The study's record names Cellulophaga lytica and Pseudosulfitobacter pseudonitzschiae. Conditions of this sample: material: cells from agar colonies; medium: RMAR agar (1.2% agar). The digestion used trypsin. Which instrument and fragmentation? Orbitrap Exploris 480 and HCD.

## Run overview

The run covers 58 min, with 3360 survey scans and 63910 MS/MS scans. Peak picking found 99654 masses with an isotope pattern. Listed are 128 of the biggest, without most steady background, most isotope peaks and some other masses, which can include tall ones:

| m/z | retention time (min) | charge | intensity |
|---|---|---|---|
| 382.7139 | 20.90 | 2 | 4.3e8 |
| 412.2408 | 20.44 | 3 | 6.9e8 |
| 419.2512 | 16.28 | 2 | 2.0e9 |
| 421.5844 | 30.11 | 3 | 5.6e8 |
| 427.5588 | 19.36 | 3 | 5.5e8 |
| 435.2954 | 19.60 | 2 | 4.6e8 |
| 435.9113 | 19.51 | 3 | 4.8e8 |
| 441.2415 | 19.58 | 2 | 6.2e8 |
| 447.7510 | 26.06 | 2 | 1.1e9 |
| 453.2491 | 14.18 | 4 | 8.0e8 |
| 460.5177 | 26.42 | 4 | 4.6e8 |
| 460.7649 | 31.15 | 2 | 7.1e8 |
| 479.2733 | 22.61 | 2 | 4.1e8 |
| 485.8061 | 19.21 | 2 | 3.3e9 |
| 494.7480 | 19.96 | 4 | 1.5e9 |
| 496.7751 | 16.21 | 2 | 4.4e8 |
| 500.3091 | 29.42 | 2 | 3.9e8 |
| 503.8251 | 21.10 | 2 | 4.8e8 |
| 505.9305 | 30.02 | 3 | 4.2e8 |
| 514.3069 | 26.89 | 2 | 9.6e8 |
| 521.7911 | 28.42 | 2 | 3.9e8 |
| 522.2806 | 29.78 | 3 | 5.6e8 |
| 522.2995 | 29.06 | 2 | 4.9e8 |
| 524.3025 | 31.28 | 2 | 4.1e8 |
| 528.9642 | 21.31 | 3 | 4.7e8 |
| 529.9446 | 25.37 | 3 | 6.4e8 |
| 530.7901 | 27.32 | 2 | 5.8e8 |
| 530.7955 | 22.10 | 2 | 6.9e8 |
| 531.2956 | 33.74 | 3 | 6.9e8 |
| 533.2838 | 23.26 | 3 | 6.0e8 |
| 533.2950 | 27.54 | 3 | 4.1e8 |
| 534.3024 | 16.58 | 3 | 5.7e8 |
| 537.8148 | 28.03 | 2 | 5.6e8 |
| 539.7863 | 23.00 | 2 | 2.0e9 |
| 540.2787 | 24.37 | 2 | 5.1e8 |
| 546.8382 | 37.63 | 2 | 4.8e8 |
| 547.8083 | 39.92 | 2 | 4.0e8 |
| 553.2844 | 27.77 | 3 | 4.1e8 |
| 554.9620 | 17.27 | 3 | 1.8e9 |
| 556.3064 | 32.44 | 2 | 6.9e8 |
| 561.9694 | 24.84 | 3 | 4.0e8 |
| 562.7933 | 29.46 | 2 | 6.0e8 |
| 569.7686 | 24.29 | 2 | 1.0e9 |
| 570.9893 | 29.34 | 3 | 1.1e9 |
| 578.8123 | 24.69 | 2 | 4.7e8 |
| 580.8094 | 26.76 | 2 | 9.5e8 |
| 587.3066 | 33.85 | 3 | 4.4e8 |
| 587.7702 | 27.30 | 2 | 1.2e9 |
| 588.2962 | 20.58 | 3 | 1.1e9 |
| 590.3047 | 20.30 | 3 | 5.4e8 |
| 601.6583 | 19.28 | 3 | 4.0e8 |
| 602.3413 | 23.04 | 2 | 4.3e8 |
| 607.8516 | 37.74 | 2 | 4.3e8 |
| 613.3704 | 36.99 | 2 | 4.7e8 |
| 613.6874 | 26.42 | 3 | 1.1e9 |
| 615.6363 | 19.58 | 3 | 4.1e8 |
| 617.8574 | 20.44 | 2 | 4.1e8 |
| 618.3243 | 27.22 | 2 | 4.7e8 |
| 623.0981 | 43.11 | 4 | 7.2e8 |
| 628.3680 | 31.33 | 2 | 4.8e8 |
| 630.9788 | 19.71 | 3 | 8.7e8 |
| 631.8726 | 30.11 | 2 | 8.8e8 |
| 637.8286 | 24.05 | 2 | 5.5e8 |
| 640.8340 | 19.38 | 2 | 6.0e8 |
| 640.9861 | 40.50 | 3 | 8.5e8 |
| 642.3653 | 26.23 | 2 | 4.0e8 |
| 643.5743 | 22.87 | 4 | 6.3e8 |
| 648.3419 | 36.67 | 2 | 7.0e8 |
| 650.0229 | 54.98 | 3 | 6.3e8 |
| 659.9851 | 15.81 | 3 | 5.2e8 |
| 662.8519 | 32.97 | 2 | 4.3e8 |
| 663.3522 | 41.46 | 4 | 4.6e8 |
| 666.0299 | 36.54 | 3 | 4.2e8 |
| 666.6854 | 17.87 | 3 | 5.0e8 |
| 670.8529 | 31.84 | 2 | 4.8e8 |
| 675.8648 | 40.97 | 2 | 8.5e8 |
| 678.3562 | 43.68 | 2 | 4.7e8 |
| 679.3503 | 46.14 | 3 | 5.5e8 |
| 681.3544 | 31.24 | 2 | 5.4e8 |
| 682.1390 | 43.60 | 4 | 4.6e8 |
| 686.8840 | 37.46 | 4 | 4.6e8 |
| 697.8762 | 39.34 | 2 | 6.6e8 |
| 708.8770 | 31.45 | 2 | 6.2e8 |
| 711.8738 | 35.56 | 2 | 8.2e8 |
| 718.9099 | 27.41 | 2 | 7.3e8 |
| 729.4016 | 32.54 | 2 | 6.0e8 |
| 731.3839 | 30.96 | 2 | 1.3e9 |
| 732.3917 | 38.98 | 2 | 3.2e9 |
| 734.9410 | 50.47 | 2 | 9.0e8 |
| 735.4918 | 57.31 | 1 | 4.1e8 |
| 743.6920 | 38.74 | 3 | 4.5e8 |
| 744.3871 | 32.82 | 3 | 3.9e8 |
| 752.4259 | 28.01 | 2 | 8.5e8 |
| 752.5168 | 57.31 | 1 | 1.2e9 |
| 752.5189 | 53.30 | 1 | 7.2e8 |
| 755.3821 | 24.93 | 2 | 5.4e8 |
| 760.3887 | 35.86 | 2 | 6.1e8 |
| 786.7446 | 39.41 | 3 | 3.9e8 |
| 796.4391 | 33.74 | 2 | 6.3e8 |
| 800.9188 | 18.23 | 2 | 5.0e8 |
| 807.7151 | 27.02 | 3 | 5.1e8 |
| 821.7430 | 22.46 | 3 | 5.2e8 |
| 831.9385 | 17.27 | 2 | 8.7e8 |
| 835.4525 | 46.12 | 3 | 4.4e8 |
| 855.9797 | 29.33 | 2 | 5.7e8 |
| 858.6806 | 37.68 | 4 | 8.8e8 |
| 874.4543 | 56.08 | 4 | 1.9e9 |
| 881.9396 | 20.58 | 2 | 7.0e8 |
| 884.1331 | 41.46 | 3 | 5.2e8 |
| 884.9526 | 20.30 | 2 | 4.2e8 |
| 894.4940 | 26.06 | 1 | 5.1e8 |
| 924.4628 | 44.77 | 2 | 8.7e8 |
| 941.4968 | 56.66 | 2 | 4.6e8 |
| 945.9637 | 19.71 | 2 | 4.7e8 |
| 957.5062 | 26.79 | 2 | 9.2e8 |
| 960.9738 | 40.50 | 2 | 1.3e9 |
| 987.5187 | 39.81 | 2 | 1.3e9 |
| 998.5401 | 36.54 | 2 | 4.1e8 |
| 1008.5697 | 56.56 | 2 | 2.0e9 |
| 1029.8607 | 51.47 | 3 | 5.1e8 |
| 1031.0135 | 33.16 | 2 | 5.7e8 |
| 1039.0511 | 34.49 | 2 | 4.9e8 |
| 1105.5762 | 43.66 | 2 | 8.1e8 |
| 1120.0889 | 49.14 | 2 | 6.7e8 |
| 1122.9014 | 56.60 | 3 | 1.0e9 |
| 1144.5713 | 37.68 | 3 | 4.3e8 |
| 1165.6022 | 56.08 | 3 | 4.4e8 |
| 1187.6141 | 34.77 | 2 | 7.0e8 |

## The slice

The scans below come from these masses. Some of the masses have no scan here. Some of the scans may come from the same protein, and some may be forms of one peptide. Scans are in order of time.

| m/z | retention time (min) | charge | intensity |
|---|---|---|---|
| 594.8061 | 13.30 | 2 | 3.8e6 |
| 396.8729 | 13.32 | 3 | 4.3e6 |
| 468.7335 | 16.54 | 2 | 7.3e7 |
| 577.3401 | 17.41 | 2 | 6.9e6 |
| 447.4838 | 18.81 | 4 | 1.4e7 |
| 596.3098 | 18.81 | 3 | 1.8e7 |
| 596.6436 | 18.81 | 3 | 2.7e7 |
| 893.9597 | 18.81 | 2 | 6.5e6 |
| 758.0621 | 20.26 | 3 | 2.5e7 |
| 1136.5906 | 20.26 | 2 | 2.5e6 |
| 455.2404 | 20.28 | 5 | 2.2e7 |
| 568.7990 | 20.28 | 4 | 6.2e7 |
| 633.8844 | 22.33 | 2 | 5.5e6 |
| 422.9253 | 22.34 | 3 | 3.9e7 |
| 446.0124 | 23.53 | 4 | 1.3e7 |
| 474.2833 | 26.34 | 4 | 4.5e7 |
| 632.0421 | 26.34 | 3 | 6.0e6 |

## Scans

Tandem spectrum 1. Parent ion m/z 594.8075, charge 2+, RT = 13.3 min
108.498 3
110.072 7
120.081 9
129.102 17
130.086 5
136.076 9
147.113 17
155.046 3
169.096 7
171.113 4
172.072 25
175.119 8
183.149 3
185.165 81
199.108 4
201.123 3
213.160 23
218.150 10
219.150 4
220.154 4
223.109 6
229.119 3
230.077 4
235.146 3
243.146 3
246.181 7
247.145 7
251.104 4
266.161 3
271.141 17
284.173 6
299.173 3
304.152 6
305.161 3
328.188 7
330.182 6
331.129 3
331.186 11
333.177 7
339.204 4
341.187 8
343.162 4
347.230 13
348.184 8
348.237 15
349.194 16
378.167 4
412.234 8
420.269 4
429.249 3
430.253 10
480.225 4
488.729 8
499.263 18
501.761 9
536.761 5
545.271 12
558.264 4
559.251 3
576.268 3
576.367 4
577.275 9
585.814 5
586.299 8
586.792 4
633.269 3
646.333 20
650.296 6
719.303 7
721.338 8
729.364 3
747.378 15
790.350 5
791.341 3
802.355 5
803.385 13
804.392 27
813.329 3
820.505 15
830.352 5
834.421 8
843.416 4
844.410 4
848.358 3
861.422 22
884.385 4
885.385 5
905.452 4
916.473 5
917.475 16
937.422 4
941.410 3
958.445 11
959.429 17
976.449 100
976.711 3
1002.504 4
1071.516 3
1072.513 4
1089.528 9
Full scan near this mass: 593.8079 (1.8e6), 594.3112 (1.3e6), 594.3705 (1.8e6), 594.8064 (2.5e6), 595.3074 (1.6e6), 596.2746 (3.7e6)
Proposed sequence: VIDNTFSAGHK (99%)
From: Elongation factor P (efp, F0RCQ1)
Assigned peaks: y(9) = 976.449; a(2) = 185.165; b(2) = 213.160; y(8) = 861.422; y(6) = 646.333; y(5) = 499.263; y(1)-18 = 129.102; y(1) = 147.113; y(9)-17 = 959.429; y(7) = 747.378; y(10)(2+) = 545.271; y(9)-18 = 958.445; y(10) = 1089.528; imm. F = 120.081; y(4) = 412.234; y(9)(2+) = 488.729; imm. H = 110.072; b(3) = 328.188; y(2) = 284.173; y(1)-17 = 130.086; y(10)-17(2+) = 536.761; y(8)-18 = 843.416; y(10)-17 = 1072.513; DN internal = 230.077; IDN internal = 343.162; ID-28 internal = 201.123; y(10)-18 = 1071.516; y(7)-18 = 729.364; y(2)-18 = 266.161; ID internal = 229.119

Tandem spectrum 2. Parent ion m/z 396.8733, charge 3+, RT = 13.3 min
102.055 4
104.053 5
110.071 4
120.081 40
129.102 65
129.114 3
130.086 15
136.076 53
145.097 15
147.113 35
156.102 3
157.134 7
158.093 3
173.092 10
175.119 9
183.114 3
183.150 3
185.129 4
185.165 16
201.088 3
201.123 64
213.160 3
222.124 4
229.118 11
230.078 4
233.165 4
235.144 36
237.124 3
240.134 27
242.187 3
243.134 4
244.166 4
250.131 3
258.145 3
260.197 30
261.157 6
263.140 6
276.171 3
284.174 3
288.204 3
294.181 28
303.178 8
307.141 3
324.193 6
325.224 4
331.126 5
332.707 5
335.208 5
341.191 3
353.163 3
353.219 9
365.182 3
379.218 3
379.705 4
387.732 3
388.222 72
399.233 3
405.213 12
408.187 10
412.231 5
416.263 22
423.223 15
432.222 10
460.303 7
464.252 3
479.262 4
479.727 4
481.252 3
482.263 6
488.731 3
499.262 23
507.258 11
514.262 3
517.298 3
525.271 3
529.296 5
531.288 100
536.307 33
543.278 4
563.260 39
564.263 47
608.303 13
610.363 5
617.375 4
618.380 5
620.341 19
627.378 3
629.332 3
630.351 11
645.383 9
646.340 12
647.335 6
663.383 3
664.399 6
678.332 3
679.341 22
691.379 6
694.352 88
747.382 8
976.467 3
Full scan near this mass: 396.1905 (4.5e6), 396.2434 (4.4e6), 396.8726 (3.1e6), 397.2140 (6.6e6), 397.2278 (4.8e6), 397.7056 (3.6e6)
The same neutral mass as scan 1, at another charge and at about the same time. The peaks in common include that scan's y(1), y(2), y(4), y(5), y(6), y(7), y(9) and y(9)(2+).
Proposed sequence: VIDNTFSAGHK (90%)
From: Elongation factor P (efp, F0RCQ1)
Assigned peaks: y(1)-18 = 129.102; imm. F = 120.081; y(1) = 147.113; y(5) = 499.262; a(2) = 185.165; y(1)-17 = 130.086; y(6) = 646.340; y(7) = 747.382; y(4) = 412.231; b(5) = 543.278; y(9)-18(2+) = 479.727; imm. H = 110.071; y(9) = 976.467; y(5)-18 = 481.252; y(2) = 284.174; y(5)(2+) = 250.131; y(3) = 341.191; b(2) = 213.160; y(9)(2+) = 488.731; b(5)-18 = 525.271; y(7)-18(2+) = 365.182

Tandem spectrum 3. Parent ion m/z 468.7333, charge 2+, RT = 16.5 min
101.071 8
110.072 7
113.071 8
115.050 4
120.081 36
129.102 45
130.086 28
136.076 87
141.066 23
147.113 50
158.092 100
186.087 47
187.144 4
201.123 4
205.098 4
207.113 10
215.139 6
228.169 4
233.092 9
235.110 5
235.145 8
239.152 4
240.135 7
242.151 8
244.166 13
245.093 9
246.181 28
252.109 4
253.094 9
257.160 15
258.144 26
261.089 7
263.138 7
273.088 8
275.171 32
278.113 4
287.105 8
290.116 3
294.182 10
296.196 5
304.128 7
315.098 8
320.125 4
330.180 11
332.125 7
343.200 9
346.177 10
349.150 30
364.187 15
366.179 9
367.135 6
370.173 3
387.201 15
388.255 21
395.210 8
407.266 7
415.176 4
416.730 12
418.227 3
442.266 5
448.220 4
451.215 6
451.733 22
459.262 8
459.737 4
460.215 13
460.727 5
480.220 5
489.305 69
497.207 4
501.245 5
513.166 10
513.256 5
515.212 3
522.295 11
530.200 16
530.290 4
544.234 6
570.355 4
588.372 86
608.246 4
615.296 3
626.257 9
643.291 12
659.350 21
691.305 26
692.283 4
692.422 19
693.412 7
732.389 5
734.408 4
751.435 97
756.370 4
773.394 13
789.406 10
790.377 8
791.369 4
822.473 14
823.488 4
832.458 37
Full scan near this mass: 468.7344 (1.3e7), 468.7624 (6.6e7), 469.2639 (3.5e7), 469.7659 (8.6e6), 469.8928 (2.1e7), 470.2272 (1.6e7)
Proposed sequence: YNHDIFK (99%)
From: Elongation factor P (efp, F0RCQ1)
Assigned peaks: imm. Y = 136.076; y(1) = 147.113; y(1)-18 = 129.102; imm. F = 120.081; y(1)-17 = 130.086; y(5) = 659.350; b(4) = 530.200; y(6)(2+) = 387.201; precursor-17(2+) = 460.215; y(6) = 773.394; y(4) = 522.295; y(5)(2+) = 330.180; y(2) = 294.182; b(5)-17 = 626.257; HDI internal = 366.179; y(3) = 407.266; b(2)-17 = 261.089; imm. H = 110.072; NHD internal = 367.135; NHDI internal = 480.220; y(6)-17 = 756.370; b(3) = 415.176; b(2) = 278.113
Apparently also in the isolation window: NAYVTIQK (2+), giving b(2) = 186.087; y(2) = 275.171; b(3) = 349.150; y(3) = 388.255; b(4) = 448.220; y(4) = 489.305; y(5) = 588.372; y(6) = 751.435; y(7) = 822.473

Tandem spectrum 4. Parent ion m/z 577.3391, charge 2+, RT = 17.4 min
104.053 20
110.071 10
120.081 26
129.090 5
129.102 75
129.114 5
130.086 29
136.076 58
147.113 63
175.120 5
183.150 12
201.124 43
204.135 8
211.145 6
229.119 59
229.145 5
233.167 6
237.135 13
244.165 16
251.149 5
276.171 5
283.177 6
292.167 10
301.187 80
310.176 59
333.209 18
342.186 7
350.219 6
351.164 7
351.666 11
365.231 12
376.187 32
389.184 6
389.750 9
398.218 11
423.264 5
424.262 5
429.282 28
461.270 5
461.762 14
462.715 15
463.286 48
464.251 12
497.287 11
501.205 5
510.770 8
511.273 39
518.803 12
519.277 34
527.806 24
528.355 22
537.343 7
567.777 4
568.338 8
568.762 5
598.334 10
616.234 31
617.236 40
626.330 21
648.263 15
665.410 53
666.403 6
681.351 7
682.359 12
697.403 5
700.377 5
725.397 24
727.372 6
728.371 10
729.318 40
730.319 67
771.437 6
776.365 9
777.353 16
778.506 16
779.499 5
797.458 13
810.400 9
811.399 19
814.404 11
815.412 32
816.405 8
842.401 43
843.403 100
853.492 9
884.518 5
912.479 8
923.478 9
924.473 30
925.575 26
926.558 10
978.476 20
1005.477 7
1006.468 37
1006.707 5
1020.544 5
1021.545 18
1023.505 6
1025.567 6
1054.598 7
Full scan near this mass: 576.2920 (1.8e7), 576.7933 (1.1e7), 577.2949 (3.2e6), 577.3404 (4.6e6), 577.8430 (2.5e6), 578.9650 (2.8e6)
Proposed sequence: VEFLHVKPGK (99%)
From: Elongation factor P (efp, F0RCQ1)
Assigned peaks: y(3) = 301.187; y(1)-18 = 129.102; y(1) = 147.113; b(2) = 229.119; y(6) = 665.410; y(8)(2+) = 463.286; a(2) = 201.124; b(3) = 376.187; y(1)-17 = 130.086; y(4) = 429.282; imm. F = 120.081; y(9)(2+) = 527.806; b(6) = 725.397; y(5) = 528.355; b(5) = 626.330; y(6)(2+) = 333.209; y(9)-18(2+) = 518.803; HVK internal = 365.231; FLH internal = 398.218; FLHV internal = 497.287; a(5) = 598.334; imm. H = 110.071; y(7)(2+) = 389.750; b(7) = 853.492; precursor-18(2+) = 568.338; y(2) = 204.135; y(9) = 1054.598; LHV internal = 350.219; y(3)-18 = 283.177; a(6) = 697.403

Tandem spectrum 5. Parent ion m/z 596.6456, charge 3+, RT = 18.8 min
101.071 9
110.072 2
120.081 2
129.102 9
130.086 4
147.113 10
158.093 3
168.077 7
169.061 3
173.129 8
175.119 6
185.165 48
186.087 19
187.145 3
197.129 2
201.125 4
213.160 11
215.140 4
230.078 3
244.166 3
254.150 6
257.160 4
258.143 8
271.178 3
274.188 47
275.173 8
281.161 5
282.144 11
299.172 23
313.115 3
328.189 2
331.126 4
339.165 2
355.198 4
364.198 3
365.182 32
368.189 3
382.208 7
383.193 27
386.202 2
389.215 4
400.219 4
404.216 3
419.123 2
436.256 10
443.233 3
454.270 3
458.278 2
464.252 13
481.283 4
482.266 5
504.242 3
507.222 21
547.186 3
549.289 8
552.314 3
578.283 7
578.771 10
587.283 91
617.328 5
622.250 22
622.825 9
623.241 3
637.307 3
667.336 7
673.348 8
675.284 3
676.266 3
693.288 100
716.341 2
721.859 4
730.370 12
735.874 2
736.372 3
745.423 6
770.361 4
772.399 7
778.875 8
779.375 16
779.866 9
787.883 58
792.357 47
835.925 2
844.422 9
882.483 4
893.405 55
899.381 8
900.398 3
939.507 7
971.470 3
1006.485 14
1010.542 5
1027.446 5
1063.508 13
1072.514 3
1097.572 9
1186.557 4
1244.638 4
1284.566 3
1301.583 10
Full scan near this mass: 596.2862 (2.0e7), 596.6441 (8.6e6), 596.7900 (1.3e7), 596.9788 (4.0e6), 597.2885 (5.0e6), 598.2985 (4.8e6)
Proposed sequence: VIDNTFSAGHKIDDVR selected as M+1 (99%)
From: Elongation factor P (efp, F0RCQ1)
Assigned peaks: y(14)(2+) = 787.883; a(2) = 185.165; y(2) = 274.188; y(14)-17(2+) = 779.375; y(13)(2+) = 730.370; b(2) = 213.160; y(11)(2+) = 622.825; y(15)(2+) = 844.422; y(10) = 1097.572; y(12)(2+) = 673.348; y(14)-18(2+) = 778.875; y(10)(2+) = 549.289; y(8) = 939.507; y(1) = 175.119; y(6) = 745.423; y(5) = 617.328; y(9) = 1010.542; DNT internal = 331.126; y(13)-17(2+) = 721.859; y(2)-17 = 257.160; y(11) = 1244.638; y(3) = 389.215; y(7) = 882.483; y(4) = 504.242; y(1)-17 = 158.093; DNT-18 internal = 313.115; imm. H = 110.072; imm. F = 120.081; b(3) = 328.189

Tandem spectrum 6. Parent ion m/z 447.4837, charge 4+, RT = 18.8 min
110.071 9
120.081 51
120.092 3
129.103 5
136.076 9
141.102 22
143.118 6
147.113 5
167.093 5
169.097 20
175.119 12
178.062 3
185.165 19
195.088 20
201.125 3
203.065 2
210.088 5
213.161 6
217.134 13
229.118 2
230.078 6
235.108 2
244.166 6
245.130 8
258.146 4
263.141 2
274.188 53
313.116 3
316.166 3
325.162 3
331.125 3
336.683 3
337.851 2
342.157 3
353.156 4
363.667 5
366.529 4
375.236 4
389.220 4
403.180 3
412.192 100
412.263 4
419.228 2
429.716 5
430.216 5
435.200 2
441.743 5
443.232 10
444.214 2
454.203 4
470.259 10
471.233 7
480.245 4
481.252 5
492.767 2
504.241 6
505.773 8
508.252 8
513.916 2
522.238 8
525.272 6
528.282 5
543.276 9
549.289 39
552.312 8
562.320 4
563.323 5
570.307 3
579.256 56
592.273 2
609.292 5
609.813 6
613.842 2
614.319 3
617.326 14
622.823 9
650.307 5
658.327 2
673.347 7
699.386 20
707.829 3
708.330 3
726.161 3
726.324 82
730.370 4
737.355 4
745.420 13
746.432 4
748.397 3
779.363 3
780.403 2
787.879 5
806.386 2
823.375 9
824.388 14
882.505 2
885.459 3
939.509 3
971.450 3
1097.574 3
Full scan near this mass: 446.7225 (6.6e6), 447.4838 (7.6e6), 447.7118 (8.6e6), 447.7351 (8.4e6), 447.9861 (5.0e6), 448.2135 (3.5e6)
Against scan 1, the neutral mass is about 598.31 Da heavier. Shared peaks include that scan's b(2). Shifted by that mass, divided by the ion's charge: scan 1's y(1) to 745.420 (y(6) here), y(5) to 1097.574 (y(10) here), y(9)(2+) to 787.879 (y(14)(2+) here).
Proposed sequence: VIDNTFSAGHKIDDVR (99%)
From: Elongation factor P (efp, F0RCQ1)
Assigned peaks: y(2) = 274.188; imm. F = 120.081; y(10)(2+) = 549.289; a(2) = 185.165; y(5) = 617.326; y(6) = 745.420; y(1) = 175.119; y(8)(2+) = 470.259; imm. H = 110.071; b(5) = 543.276; y(11)(2+) = 622.823; y(9)(2+) = 505.773; y(12)(2+) = 673.347; b(5)-18 = 525.272; b(2) = 213.161; y(4) = 504.241; y(7)(2+) = 441.743; y(14)(2+) = 787.879; SAGH internal = 353.156; y(13)(2+) = 730.370; y(10)(3+) = 366.529; DNT internal = 331.125; y(10) = 1097.574; y(14)-17(2+) = 779.363; DNT-18 internal = 313.116; y(8) = 939.509
Apparently also in the isolation window: APFGSMER (2+), giving b(2) = 169.097; b(3) = 316.166; y(3) = 435.200; y(4) = 522.238; y(5) = 579.256; y(6) = 726.324; y(7) = 823.375

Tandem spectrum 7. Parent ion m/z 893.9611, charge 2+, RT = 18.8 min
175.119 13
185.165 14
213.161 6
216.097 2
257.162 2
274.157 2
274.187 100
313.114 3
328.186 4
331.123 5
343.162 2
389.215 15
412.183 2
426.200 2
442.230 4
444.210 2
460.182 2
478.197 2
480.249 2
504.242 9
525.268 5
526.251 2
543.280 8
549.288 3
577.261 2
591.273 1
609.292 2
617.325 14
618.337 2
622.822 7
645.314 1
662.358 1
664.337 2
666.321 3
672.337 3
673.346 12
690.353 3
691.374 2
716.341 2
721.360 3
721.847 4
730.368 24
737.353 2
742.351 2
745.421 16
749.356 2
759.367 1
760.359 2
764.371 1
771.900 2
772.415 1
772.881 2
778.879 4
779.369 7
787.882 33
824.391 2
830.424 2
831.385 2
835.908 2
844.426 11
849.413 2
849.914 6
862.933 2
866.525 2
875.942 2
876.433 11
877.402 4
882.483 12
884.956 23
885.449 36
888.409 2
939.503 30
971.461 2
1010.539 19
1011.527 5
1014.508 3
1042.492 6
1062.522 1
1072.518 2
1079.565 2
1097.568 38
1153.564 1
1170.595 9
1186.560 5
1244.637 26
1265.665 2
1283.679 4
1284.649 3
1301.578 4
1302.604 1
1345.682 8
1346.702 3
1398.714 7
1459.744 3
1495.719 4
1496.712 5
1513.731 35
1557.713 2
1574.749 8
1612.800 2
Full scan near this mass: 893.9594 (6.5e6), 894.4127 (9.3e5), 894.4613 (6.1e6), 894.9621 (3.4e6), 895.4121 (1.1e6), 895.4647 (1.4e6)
Same neutral mass as scan 6, in a different charge state and at about the same time. The peaks in common include scan 6's y(6), y(8), y(10), y(10)(2+), y(11)(2+), y(12)(2+), y(13)(2+) and y(14)(2+).
Proposed sequence: VIDNTFSAGHKIDDVR (99%)
From: Elongation factor P (efp, F0RCQ1)
Assigned peaks: y(2) = 274.187; y(10) = 1097.568; precursor-17(2+) = 885.449; b(14) = 1513.731; y(14)(2+) = 787.882; y(8) = 939.503; y(11) = 1244.637; y(13)(2+) = 730.368; precursor-18(2+) = 884.956; y(9) = 1010.539; y(6) = 745.421; y(3) = 389.215; y(5) = 617.325; a(2) = 185.165; y(1) = 175.119; y(12)(2+) = 673.346; y(7) = 882.483; y(15)(2+) = 844.426; b(11) = 1170.595; y(4) = 504.242; b(5) = 543.280; y(14) = 1574.749; y(12) = 1345.682; y(11)(2+) = 622.822; y(14)-17(2+) = 779.369; b(13) = 1398.714; b(2) = 213.161; b(10) = 1042.492; b(5)-18 = 525.268; DNT internal = 331.123; b(14)-17 = 1496.712; y(14)-18(2+) = 778.879; b(3) = 328.186; b(12) = 1283.679; b(4) = 442.230; b(14)-18 = 1495.719; y(10)(2+) = 549.288; y(13) = 1459.744; y(13)-18(2+) = 721.360; b(6)-18 = 672.337; DNT-18 internal = 313.114; b(6) = 690.353; IDNT internal = 444.210; y(15)-17(2+) = 835.908; b(15) = 1612.800; b(5)-17 = 526.251; NT internal = 216.097; DNTF internal = 478.197; y(2)-17 = 257.162; b(9)-17 = 888.409; y(10)-18 = 1079.565; y(12)-18(2+) = 664.337; b(12)-18 = 1265.665; IDN internal = 343.162; b(7)-17 = 760.359; b(8)-17 = 831.385; b(11)-17 = 1153.564; b(7)-18 = 759.367

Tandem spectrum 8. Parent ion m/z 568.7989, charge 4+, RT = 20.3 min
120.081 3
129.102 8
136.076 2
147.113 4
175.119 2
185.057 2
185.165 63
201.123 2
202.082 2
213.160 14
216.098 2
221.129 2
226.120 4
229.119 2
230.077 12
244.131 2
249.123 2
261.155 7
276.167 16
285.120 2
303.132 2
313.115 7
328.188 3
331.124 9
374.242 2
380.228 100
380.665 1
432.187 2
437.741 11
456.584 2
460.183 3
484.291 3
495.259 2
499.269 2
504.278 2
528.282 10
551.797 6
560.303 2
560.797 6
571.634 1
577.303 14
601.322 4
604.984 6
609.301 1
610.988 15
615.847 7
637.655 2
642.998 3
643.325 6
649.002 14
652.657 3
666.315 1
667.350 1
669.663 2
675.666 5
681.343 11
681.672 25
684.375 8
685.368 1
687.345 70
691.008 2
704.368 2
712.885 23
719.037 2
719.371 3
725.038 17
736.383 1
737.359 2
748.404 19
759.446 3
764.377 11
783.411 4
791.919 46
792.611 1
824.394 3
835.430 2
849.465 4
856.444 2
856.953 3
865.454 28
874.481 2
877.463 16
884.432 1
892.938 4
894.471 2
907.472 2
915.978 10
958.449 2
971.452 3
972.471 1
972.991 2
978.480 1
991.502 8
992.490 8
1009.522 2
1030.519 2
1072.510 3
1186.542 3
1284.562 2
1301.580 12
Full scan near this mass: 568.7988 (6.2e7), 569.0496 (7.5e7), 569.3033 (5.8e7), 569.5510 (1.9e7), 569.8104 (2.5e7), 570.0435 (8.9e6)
Against scan 7, the neutral mass is about 485.26 Da heavier. Shared peaks include scan 7's b(2), b(3) and y(1). Moved by the same mass, divided by the ion's charge: scan 7's y(2) to 759.446 (y(6) here), y(3) to 874.481 (y(7) here), y(10)(2+) to 791.919 (y(14)(2+) here), y(11)(2+) to 865.454 (y(15)(2+) here), y(12)(2+) to 915.978 (y(16)(2+) here).
Proposed sequence: VIDNTFSAGHKIDDVRVETR (99%)
From: Elongation factor P (efp, F0RCQ1)
Assigned peaks: y(6)(2+) = 380.228; y(18)(3+) = 687.345; a(2) = 185.165; y(14)(2+) = 791.919; y(15)(2+) = 865.454; y(12)(2+) = 712.885; y(13)(2+) = 748.404; y(19)(3+) = 725.038; y(2) = 276.167; y(16)(3+) = 610.988; b(2) = 213.160; y(17)(3+) = 649.002; y(15)(3+) = 577.303; DN internal = 230.077; y(7)(2+) = 437.741; y(14)(3+) = 528.282; y(16)(2+) = 915.978; DNT internal = 331.124; y(11)(2+) = 684.375; DNT-18 internal = 313.115; y(10)(2+) = 615.847; y(9)(2+) = 551.797; y(14)-17(2+) = 783.411; b(3) = 328.188; VRVE internal = 484.291; y(6) = 759.446; y(15)-18(2+)+i = 856.953; imm. F = 120.081; y(1) = 175.119; y(4)-17(2+) = 244.131; TF-28 internal = 221.129; ID internal = 229.119; y(4) = 504.278; y(12)-17(2+) = 704.368; y(15)-18(2+) = 856.444; y(7) = 874.481; y(18)(2+) = 1030.519; NT internal = 216.098; y(16)-17(2+) = 907.472; y(17)(2+) = 972.991; y(11)(3+) = 456.584; DN-28 internal = 202.082; y(8)(2+) = 495.259; y(13)(3+) = 499.269; ID-28 internal = 201.123; TF internal = 249.123; y(8)-17 = 972.471

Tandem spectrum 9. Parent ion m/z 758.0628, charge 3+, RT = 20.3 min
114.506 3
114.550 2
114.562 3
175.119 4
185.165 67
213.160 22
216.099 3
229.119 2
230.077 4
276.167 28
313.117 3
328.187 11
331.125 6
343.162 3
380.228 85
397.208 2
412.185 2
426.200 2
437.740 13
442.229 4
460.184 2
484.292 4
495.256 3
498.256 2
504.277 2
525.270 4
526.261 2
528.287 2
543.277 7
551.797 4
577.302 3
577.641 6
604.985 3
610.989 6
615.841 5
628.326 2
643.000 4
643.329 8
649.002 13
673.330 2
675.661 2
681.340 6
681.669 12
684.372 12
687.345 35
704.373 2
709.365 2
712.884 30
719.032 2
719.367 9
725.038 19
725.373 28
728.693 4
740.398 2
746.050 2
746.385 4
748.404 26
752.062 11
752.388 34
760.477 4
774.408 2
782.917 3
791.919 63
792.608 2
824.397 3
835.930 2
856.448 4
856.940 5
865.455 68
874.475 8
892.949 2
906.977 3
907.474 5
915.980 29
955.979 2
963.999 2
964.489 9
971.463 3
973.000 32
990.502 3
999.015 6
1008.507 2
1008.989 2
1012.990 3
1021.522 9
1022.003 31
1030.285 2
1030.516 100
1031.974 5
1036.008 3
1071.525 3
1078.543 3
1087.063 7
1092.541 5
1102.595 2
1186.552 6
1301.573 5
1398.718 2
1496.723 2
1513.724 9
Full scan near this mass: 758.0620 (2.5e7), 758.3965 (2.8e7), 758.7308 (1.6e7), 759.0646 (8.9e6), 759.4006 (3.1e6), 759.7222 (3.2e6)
Same neutral mass as scan 8, in a different charge state and at about the same time. Recurring here: that scan's y(14)(2+), y(15)(2+), y(16)(2+), y(17)(2+), y(17)(3+), y(18)(2+), y(18)(3+) and y(19)(3+).
Proposed sequence: VIDNTFSAGHKIDDVRVETR (99%)
From: Elongation factor P (efp, F0RCQ1)
Assigned peaks: y(18)(2+) = 1030.516; y(6)(2+) = 380.228; y(15)(2+) = 865.455; a(2) = 185.165; y(14)(2+) = 791.919; y(18)(3+) = 687.345; precursor-17(3+) = 752.388; y(17)(2+) = 973.000; y(18)-17(2+) = 1022.003; y(12)(2+) = 712.884; y(16)(2+) = 915.980; y(2) = 276.167; y(19)(3+)+i = 725.373; y(13)(2+) = 748.404; b(2) = 213.160; y(19)(3+) = 725.038; y(7)(2+) = 437.740; y(17)(3+) = 649.002; y(11)(2+) = 684.372; precursor-18(3+) = 752.062; b(3) = 328.187; b(14) = 1513.724; y(17)-17(2+) = 964.489; y(7) = 874.475; y(19)(2+) = 1087.063; b(5) = 543.277; b(18)(2+) = 999.015; DNT internal = 331.125; y(10)(2+) = 615.841; y(15)-17(2+) = 856.940; y(16)-18(2+)+i = 907.474; y(1) = 175.119; y(9)(2+) = 551.797; b(5)-18 = 525.270; VRVE internal = 484.292; DN internal = 230.077; b(4) = 442.229; y(16)-18(2+) = 906.977; y(14)-18(2+) = 782.917; y(19)-17(2+) = 1078.543; IDN internal = 343.162; NT internal = 216.099; DNT-18 internal = 313.117; b(18)-17(2+) = 990.502; y(8)(2+) = 495.256; y(4) = 504.277; ID internal = 229.119; y(17)-18(2+) = 963.999; y(12)-17(2+) = 704.373; y(9) = 1102.595

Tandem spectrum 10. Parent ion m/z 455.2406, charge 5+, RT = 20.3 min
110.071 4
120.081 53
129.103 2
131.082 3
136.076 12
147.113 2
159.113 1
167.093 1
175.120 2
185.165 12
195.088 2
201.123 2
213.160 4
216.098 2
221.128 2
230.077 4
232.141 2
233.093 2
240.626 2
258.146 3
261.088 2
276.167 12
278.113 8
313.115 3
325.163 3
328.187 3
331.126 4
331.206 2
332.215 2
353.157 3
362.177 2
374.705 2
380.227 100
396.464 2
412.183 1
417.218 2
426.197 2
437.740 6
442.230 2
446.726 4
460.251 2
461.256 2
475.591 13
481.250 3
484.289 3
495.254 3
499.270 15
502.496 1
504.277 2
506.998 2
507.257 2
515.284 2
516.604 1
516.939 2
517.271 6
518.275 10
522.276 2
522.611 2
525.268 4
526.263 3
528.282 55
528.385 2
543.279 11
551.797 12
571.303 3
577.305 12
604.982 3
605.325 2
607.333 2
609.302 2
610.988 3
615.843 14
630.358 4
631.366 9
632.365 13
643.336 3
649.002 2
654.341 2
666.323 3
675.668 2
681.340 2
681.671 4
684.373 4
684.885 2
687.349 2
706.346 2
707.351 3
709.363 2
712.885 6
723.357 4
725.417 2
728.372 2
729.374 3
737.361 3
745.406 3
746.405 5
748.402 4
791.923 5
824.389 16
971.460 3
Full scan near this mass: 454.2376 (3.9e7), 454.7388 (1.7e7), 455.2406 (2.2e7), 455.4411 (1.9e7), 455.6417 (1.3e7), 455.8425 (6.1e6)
The same neutral mass as scan 9, at another charge and at about the same time. The peaks in common include scan 9's y(9)(2+), y(10)(2+), y(11)(2+), y(12)(2+), y(13)(2+), y(14)(2+), y(17)(3+) and y(18)(3+).
Proposed sequence: VIDNTFSAGHKIDDVRVETR (99%)
From: Elongation factor P (efp, F0RCQ1)
Assigned peaks: y(6)(2+) = 380.227; y(14)(3+) = 528.282; imm. F = 120.081; y(13)(3+) = 499.270; y(10)(2+) = 615.843; y(12)(3+) = 475.591; y(15)(3+) = 577.305; a(2) = 185.165; y(2) = 276.167; y(9)(2+) = 551.797; b(5) = 543.279; y(12)(2+) = 712.885; y(7)(2+) = 437.740; y(14)(2+) = 791.923; DNT internal = 331.126; b(2) = 213.160; DN internal = 230.077; y(11)(2+) = 684.373; imm. H = 110.071; b(5)-18 = 525.268; y(13)(2+) = 748.402; y(8)(2+) = 495.254; DNT-18 internal = 313.115; SAGH internal = 353.157; VRVE internal = 484.289; y(16)(3+) = 610.988; b(3) = 328.187; y(1) = 175.120; GH internal = 195.088; b(4) = 442.230; y(17)(3+) = 649.002; y(18)(3+) = 687.349; y(4) = 504.277; NT internal = 216.098; a(5) = 515.284; y(10)-17(2+) = 607.333; GH-28 internal = 167.093
Apparently also in the isolation window: YNLGEVGR (2+), giving y(2) = 232.141; b(2) = 278.113; y(3) = 331.206; y(4) = 460.251; y(5) = 517.271; y(6) = 630.358

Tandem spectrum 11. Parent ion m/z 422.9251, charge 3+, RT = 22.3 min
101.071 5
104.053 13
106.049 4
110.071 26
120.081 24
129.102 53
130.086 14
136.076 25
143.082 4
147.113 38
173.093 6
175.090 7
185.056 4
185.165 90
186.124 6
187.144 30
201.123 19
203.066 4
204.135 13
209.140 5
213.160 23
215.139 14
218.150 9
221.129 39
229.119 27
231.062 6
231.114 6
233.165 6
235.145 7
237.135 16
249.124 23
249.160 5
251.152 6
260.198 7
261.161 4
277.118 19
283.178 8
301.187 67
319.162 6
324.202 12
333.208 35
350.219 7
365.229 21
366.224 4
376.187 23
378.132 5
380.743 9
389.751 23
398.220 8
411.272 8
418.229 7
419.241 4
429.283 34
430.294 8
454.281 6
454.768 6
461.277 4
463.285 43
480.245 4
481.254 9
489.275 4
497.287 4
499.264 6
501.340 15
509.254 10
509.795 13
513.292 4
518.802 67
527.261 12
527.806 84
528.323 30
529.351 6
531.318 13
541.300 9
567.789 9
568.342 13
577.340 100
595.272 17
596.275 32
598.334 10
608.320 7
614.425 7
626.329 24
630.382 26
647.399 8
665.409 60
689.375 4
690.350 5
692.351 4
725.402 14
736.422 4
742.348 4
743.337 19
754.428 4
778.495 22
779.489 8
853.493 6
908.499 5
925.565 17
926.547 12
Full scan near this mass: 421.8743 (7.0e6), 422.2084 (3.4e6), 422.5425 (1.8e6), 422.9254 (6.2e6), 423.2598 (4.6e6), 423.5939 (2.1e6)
Relative to scan 4, the neutral mass is about 113.09 Da heavier. Shared peaks include that scan's y(2), y(3), y(4), y(6), y(6)(2+), y(7)(2+), y(8)(2+) and y(9)(2+). Shifted by that mass: that scan's b(3) to 489.275 (b(4) here).
Proposed sequence: IVEFLHVKPGK (99%)
From: Elongation factor P (efp, F0RCQ1)
Assigned peaks: y(10)(2+) = 577.340; a(2) = 185.165; y(9)(2+) = 527.806; y(3) = 301.187; y(9)-18(2+) = 518.802; y(6) = 665.409; y(1)-18 = 129.102; y(8)(2+) = 463.285; y(1) = 147.113; y(6)(2+) = 333.208; y(4) = 429.283; VE internal = 229.119; imm. H = 110.071; imm. F = 120.081; EF-28 internal = 249.124; b(2) = 213.160; VEF internal = 376.187; y(7)(2+) = 389.751; y(7) = 778.495; HVK internal = 365.229; EF internal = 277.118; VE-28 internal = 201.123; y(8) = 925.565; HV internal = 237.135; y(1)-17 = 130.086; y(2) = 204.135; EFLH internal = 527.261; FLH internal = 398.220; y(3)-18 = 283.178; y(4)-18 = 411.272; LHV internal = 350.219; y(8)-17(2+) = 454.768; LH internal = 251.152; FL-28 internal = 233.165; y(2)-18 = 186.124; HV-28 internal = 209.140; a(4) = 461.277; FL internal = 261.161; FLHV internal = 497.287; b(4) = 489.275

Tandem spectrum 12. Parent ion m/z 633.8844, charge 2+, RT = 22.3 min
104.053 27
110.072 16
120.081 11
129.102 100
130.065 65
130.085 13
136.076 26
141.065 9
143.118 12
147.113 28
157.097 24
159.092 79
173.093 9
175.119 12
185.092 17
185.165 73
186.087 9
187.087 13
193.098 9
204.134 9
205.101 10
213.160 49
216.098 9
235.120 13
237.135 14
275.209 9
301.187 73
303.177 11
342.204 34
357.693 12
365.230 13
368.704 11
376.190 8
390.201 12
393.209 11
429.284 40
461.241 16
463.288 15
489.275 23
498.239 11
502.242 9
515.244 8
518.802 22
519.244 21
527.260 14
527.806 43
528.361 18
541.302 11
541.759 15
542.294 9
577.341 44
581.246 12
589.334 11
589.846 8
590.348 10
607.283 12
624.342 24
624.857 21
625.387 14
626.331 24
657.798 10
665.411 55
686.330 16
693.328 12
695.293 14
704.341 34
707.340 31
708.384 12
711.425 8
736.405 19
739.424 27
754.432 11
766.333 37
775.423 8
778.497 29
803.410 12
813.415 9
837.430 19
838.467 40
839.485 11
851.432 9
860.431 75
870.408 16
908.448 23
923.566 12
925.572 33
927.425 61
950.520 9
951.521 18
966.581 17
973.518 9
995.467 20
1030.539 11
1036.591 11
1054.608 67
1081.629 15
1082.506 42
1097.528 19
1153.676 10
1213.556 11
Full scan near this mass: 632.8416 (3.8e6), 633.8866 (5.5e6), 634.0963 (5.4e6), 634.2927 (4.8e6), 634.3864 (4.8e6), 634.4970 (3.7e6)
Same neutral mass as scan 11, at another charge and at about the same time. The peaks in common include that scan's y(3), y(4), y(6), y(7), y(8), y(8)(2+), y(9)(2+) and y(10)(2+).
Proposed sequence: IVEFLHVKPGK (99%)
From: Elongation factor P (efp, F0RCQ1)
Assigned peaks: y(1)-18 = 129.102; a(2) = 185.165; y(3) = 301.187; y(9) = 1054.608; y(6) = 665.411; b(2) = 213.160; y(10)(2+) = 577.341; y(9)(2+) = 527.806; y(4) = 429.284; b(3) = 342.204; y(8) = 925.572; y(7) = 778.497; y(1) = 147.113; b(6) = 739.424; b(4) = 489.275; y(9)-18(2+) = 518.802; b(8) = 966.581; imm. H = 110.072; y(8)(2+) = 463.288; EFLH internal = 527.260; HVK internal = 365.230; y(1)-17 = 130.085; EFL internal = 390.201; imm. F = 120.081; y(9)-18 = 1036.591; y(10) = 1153.676; y(2) = 204.134; VEF internal = 376.190; a(6) = 711.425
Apparently also in the isolation window: MRVDTTVGIGYGEDMKK (3+), giving y(2) = 275.209; b(4) = 502.242; b(6) = 704.341; y(6) = 707.340; b(7) = 803.410; b(8) = 860.431; y(7) = 870.408; y(8) = 927.425; b(9) = 973.518; b(10) = 1030.539; y(10) = 1097.528

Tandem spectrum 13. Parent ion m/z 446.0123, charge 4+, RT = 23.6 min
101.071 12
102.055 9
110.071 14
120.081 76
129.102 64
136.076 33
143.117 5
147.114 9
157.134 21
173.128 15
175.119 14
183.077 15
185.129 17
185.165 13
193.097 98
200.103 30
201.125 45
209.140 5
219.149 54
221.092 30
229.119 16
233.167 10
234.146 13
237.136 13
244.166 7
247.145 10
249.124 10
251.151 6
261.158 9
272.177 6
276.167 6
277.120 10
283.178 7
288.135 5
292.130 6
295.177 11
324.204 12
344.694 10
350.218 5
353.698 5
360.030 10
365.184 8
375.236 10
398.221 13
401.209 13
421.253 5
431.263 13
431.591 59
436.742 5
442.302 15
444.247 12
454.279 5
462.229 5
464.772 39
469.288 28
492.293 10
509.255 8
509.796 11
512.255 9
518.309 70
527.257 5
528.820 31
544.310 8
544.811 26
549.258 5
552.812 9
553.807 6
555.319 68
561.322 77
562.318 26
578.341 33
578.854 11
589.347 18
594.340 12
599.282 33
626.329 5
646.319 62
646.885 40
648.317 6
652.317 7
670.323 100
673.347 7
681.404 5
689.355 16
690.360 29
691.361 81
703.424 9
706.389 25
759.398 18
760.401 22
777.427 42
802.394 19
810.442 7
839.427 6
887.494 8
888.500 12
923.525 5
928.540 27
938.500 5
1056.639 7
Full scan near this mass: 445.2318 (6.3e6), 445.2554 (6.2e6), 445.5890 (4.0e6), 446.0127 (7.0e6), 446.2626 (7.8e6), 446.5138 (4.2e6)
Relative to scan 4, this peptide measures about 627.36 Da heavier. Recurring here: scan 4's b(2) and b(5). Shifted by that mass, divided by the ion's charge: that scan's y(3) to 928.540 (y(9) here), y(4) to 1056.639 (y(10) here), y(6)(2+) to 646.885 (y(12)(2+) here), y(7)(2+) to 703.424 (y(13)(2+) here).
Proposed sequence: VEFLHVKPGKGPAFVR (99%)
From: Elongation factor P (efp, F0RCQ1)
Assigned peaks: y(15)(3+) = 561.322; imm. F = 120.081; y(14)(3+) = 518.309; y(12)(3+) = 431.591; a(2) = 201.125; y(12)(2+) = 646.885; y(9)(2+) = 464.772; y(10)(2+) = 528.820; y(13)(3+) = 469.288; y(9) = 928.540; y(5) = 589.347; b(2) = 229.119; imm. H = 110.071; y(1) = 175.119; FLH internal = 398.221; y(5)(2+) = 295.177; y(4) = 492.293; y(13)(2+) = 703.424; imm. E = 102.055; y(10) = 1056.639; KPG internal = 283.178; b(5) = 626.329; y(3) = 421.253; LHV internal = 350.218

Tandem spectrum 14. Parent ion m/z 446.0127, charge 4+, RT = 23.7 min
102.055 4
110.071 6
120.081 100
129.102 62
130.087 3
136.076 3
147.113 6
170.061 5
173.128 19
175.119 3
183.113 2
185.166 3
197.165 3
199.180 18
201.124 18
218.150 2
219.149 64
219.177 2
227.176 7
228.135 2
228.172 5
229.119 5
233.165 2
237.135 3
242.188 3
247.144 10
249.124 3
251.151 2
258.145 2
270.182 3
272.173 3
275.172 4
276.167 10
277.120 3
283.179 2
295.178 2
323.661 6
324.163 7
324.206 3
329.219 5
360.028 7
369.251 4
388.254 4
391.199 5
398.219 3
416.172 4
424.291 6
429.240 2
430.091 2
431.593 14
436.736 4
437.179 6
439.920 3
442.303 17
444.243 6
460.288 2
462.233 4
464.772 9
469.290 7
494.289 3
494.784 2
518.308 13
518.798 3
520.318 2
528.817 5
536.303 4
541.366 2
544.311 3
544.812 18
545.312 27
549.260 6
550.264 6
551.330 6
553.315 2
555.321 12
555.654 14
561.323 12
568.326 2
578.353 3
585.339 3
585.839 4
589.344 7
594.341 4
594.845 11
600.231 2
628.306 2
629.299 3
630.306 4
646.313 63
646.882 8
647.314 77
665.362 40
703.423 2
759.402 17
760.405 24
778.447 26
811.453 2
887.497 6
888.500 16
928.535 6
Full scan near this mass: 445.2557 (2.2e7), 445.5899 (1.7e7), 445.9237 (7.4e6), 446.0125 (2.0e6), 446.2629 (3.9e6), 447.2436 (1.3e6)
The same precursor as scan 13 and at about the same time. Shared peaks include that scan's y(9)(2+), y(10)(2+), y(12)(2+), y(12)(3+), y(13)(2+), y(13)(3+), y(14)(3+) and y(15)(3+).
Proposed sequence: VEFLHVKPGKGPAFVR (90%)
From: Elongation factor P (efp, F0RCQ1)
Assigned peaks: imm. F = 120.081; a(2) = 201.124; y(12)(3+) = 431.593; y(14)(3+) = 518.308; y(15)(3+) = 561.323; y(9)(2+) = 464.772; y(12)(2+) = 646.882; y(13)(3+) = 469.290; y(5) = 589.344; y(9) = 928.535; imm. H = 110.071; y(10)(2+) = 528.817; b(2) = 229.119; precursor(3+) = 594.341; imm. E = 102.055; b(15)(3+) = 536.303; y(11)(2+) = 578.353; y(1) = 175.119; FLH internal = 398.219; y(5)(2+) = 295.178; b(10)(2+) = 568.326; y(13)(2+) = 703.423

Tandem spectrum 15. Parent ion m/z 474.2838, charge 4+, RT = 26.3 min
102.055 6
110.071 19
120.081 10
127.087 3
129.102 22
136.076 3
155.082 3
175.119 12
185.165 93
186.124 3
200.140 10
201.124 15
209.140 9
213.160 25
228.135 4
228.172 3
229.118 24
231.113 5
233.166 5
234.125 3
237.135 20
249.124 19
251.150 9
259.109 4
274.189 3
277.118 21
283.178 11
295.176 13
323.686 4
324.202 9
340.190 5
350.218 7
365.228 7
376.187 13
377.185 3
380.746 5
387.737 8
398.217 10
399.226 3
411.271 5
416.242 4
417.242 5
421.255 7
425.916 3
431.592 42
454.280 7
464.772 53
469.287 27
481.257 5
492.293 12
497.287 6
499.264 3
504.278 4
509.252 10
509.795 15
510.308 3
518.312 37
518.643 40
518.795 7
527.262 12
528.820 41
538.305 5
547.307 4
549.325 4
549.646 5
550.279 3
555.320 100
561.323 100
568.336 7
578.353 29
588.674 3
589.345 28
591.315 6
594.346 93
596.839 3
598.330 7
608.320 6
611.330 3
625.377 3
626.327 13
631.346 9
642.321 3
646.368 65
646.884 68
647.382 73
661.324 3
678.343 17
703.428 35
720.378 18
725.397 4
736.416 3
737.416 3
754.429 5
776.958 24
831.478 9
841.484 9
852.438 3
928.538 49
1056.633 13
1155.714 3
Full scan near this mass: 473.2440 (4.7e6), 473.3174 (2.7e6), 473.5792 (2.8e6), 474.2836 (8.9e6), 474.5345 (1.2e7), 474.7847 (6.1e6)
Against scan 14, the neutral mass is about 113.08 Da heavier. Shared peaks include scan 14's y(10)(2+), y(11)(2+), y(12)(2+), y(12)(3+), y(13)(2+), y(13)(3+), y(14)(3+) and y(15)(3+).
Proposed sequence: IVEFLHVKPGKGPAFVR (99%)
From: Elongation factor P (efp, F0RCQ1)
Assigned peaks: y(15)(3+) = 561.323; a(2) = 185.165; y(16)(3+) = 594.346; y(12)(2+)+i = 647.382; y(12)(2+) = 646.884; y(6) = 646.368; y(9)(2+) = 464.772; y(9) = 928.538; y(12)(3+) = 431.592; y(10)(2+) = 528.820; y(14)(3+)+i = 518.643; y(14)(3+) = 518.312; y(13)(2+) = 703.428; y(11)(2+) = 578.353; y(5) = 589.345; y(13)(3+) = 469.287; b(2) = 213.160; y(14)(2+) = 776.958; VE internal = 229.118; EF internal = 277.118; HV internal = 237.135; EF-28 internal = 249.124; imm. H = 110.071; VE-28 internal = 201.124; y(10) = 1056.633; y(5)(2+) = 295.176; VEF internal = 376.187; EFLH internal = 527.262; y(1) = 175.119; y(4) = 492.293; KPG internal = 283.178; FLH internal = 398.217; imm. F = 120.081; y(8) = 831.478; y(15)(2+) = 841.484; LH internal = 251.150; HV-28 internal = 209.140; y(7)(2+) = 387.737; HVK internal = 365.228; LHV internal = 350.218; y(3) = 421.255; FLHV internal = 497.287; imm. E = 102.055; KPGK internal = 411.271; EF-18 internal = 259.109; y(6)(2+) = 323.686; y(8)(2+) = 416.242; VK internal = 228.172; PG internal = 155.082; GK internal = 186.124; y(11) = 1155.714; PG-28 internal = 127.087; y(2) = 274.189

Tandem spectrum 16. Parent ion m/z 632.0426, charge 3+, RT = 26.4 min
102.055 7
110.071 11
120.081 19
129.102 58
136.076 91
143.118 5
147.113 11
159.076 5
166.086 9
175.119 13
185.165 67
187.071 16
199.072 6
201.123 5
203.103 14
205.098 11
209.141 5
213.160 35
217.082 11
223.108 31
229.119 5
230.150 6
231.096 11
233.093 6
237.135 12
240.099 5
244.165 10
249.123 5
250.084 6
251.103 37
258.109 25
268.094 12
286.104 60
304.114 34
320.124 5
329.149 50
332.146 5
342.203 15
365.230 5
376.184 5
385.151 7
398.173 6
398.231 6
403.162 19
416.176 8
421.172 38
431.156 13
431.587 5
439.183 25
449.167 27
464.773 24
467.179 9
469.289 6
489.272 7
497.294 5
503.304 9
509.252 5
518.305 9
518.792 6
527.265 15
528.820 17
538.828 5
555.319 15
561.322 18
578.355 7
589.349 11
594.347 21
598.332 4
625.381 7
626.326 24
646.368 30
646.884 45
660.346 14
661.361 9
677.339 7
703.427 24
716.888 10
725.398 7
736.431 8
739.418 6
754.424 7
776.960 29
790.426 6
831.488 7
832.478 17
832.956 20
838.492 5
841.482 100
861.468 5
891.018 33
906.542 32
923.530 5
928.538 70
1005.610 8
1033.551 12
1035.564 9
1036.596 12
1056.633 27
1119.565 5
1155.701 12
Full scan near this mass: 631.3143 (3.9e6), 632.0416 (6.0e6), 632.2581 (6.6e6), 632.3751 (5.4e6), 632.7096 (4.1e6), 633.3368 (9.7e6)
Same neutral mass as scan 15, at another charge and at about the same time. Recurring here: scan 15's y(11), y(11)(2+), y(12)(2+), y(13)(2+), y(14)(2+), y(15)(2+), y(15)(3+) and y(16)(3+).
Proposed sequence: IVEFLHVKPGKGPAFVR (99%)
From: Elongation factor P (efp, F0RCQ1)
Assigned peaks: y(15)(2+) = 841.482; y(9) = 928.538; a(2) = 185.165; y(12)(2+) = 646.884; b(2) = 213.160; y(16)(2+) = 891.018; y(6) = 646.368; y(14)(2+) = 776.960; y(10) = 1056.633; y(13)(2+) = 703.427; y(9)(2+) = 464.773; y(16)(3+) = 594.347; imm. F = 120.081; y(15)(3+) = 561.322; y(10)(2+) = 528.820; y(15)-18(2+) = 832.478; EFLH internal = 527.265; b(3) = 342.203; y(1) = 175.119; y(11) = 1155.701; y(5) = 589.349; imm. H = 110.071; y(8) = 831.488; b(4) = 489.272; y(11)(2+) = 578.355; imm. E = 102.055; b(6) = 739.418; HVK internal = 365.230

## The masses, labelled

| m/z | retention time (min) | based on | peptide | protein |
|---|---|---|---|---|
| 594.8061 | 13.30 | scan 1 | VIDNTFSAGHK | efp |
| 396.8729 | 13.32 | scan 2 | VIDNTFSAGHK | efp |
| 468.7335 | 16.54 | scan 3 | YNHDIFK | efp |
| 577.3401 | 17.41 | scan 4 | VEFLHVKPGK | efp |
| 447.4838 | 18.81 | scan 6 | VIDNTFSAGHKIDDVR | efp |
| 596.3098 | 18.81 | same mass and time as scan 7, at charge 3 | VIDNTFSAGHKIDDVR | efp |
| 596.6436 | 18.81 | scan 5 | VIDNTFSAGHKIDDVR selected as M+1 | efp |
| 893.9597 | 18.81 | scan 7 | VIDNTFSAGHKIDDVR | efp |
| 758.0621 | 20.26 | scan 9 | VIDNTFSAGHKIDDVRVETR | efp |
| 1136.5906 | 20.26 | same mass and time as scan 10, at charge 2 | VIDNTFSAGHKIDDVRVETR | efp |
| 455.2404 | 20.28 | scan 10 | VIDNTFSAGHKIDDVRVETR | efp |
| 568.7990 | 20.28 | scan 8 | VIDNTFSAGHKIDDVRVETR | efp |
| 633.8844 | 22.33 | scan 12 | IVEFLHVKPGK | efp |
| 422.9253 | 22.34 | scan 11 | IVEFLHVKPGK | efp |
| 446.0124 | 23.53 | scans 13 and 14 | VEFLHVKPGKGPAFVR | efp |
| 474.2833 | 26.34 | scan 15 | IVEFLHVKPGKGPAFVR | efp |
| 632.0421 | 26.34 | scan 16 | IVEFLHVKPGKGPAFVR | efp |

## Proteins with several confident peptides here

- Scans 1, 2, 3, 4, 5, 6, 7, 8, 9, 10, 11, 12, 13, 14, 15 and 16: 8 peptides of Elongation factor P (efp, F0RCQ1). These scans cover residues 15-38 and 49-68 of its 188 residues.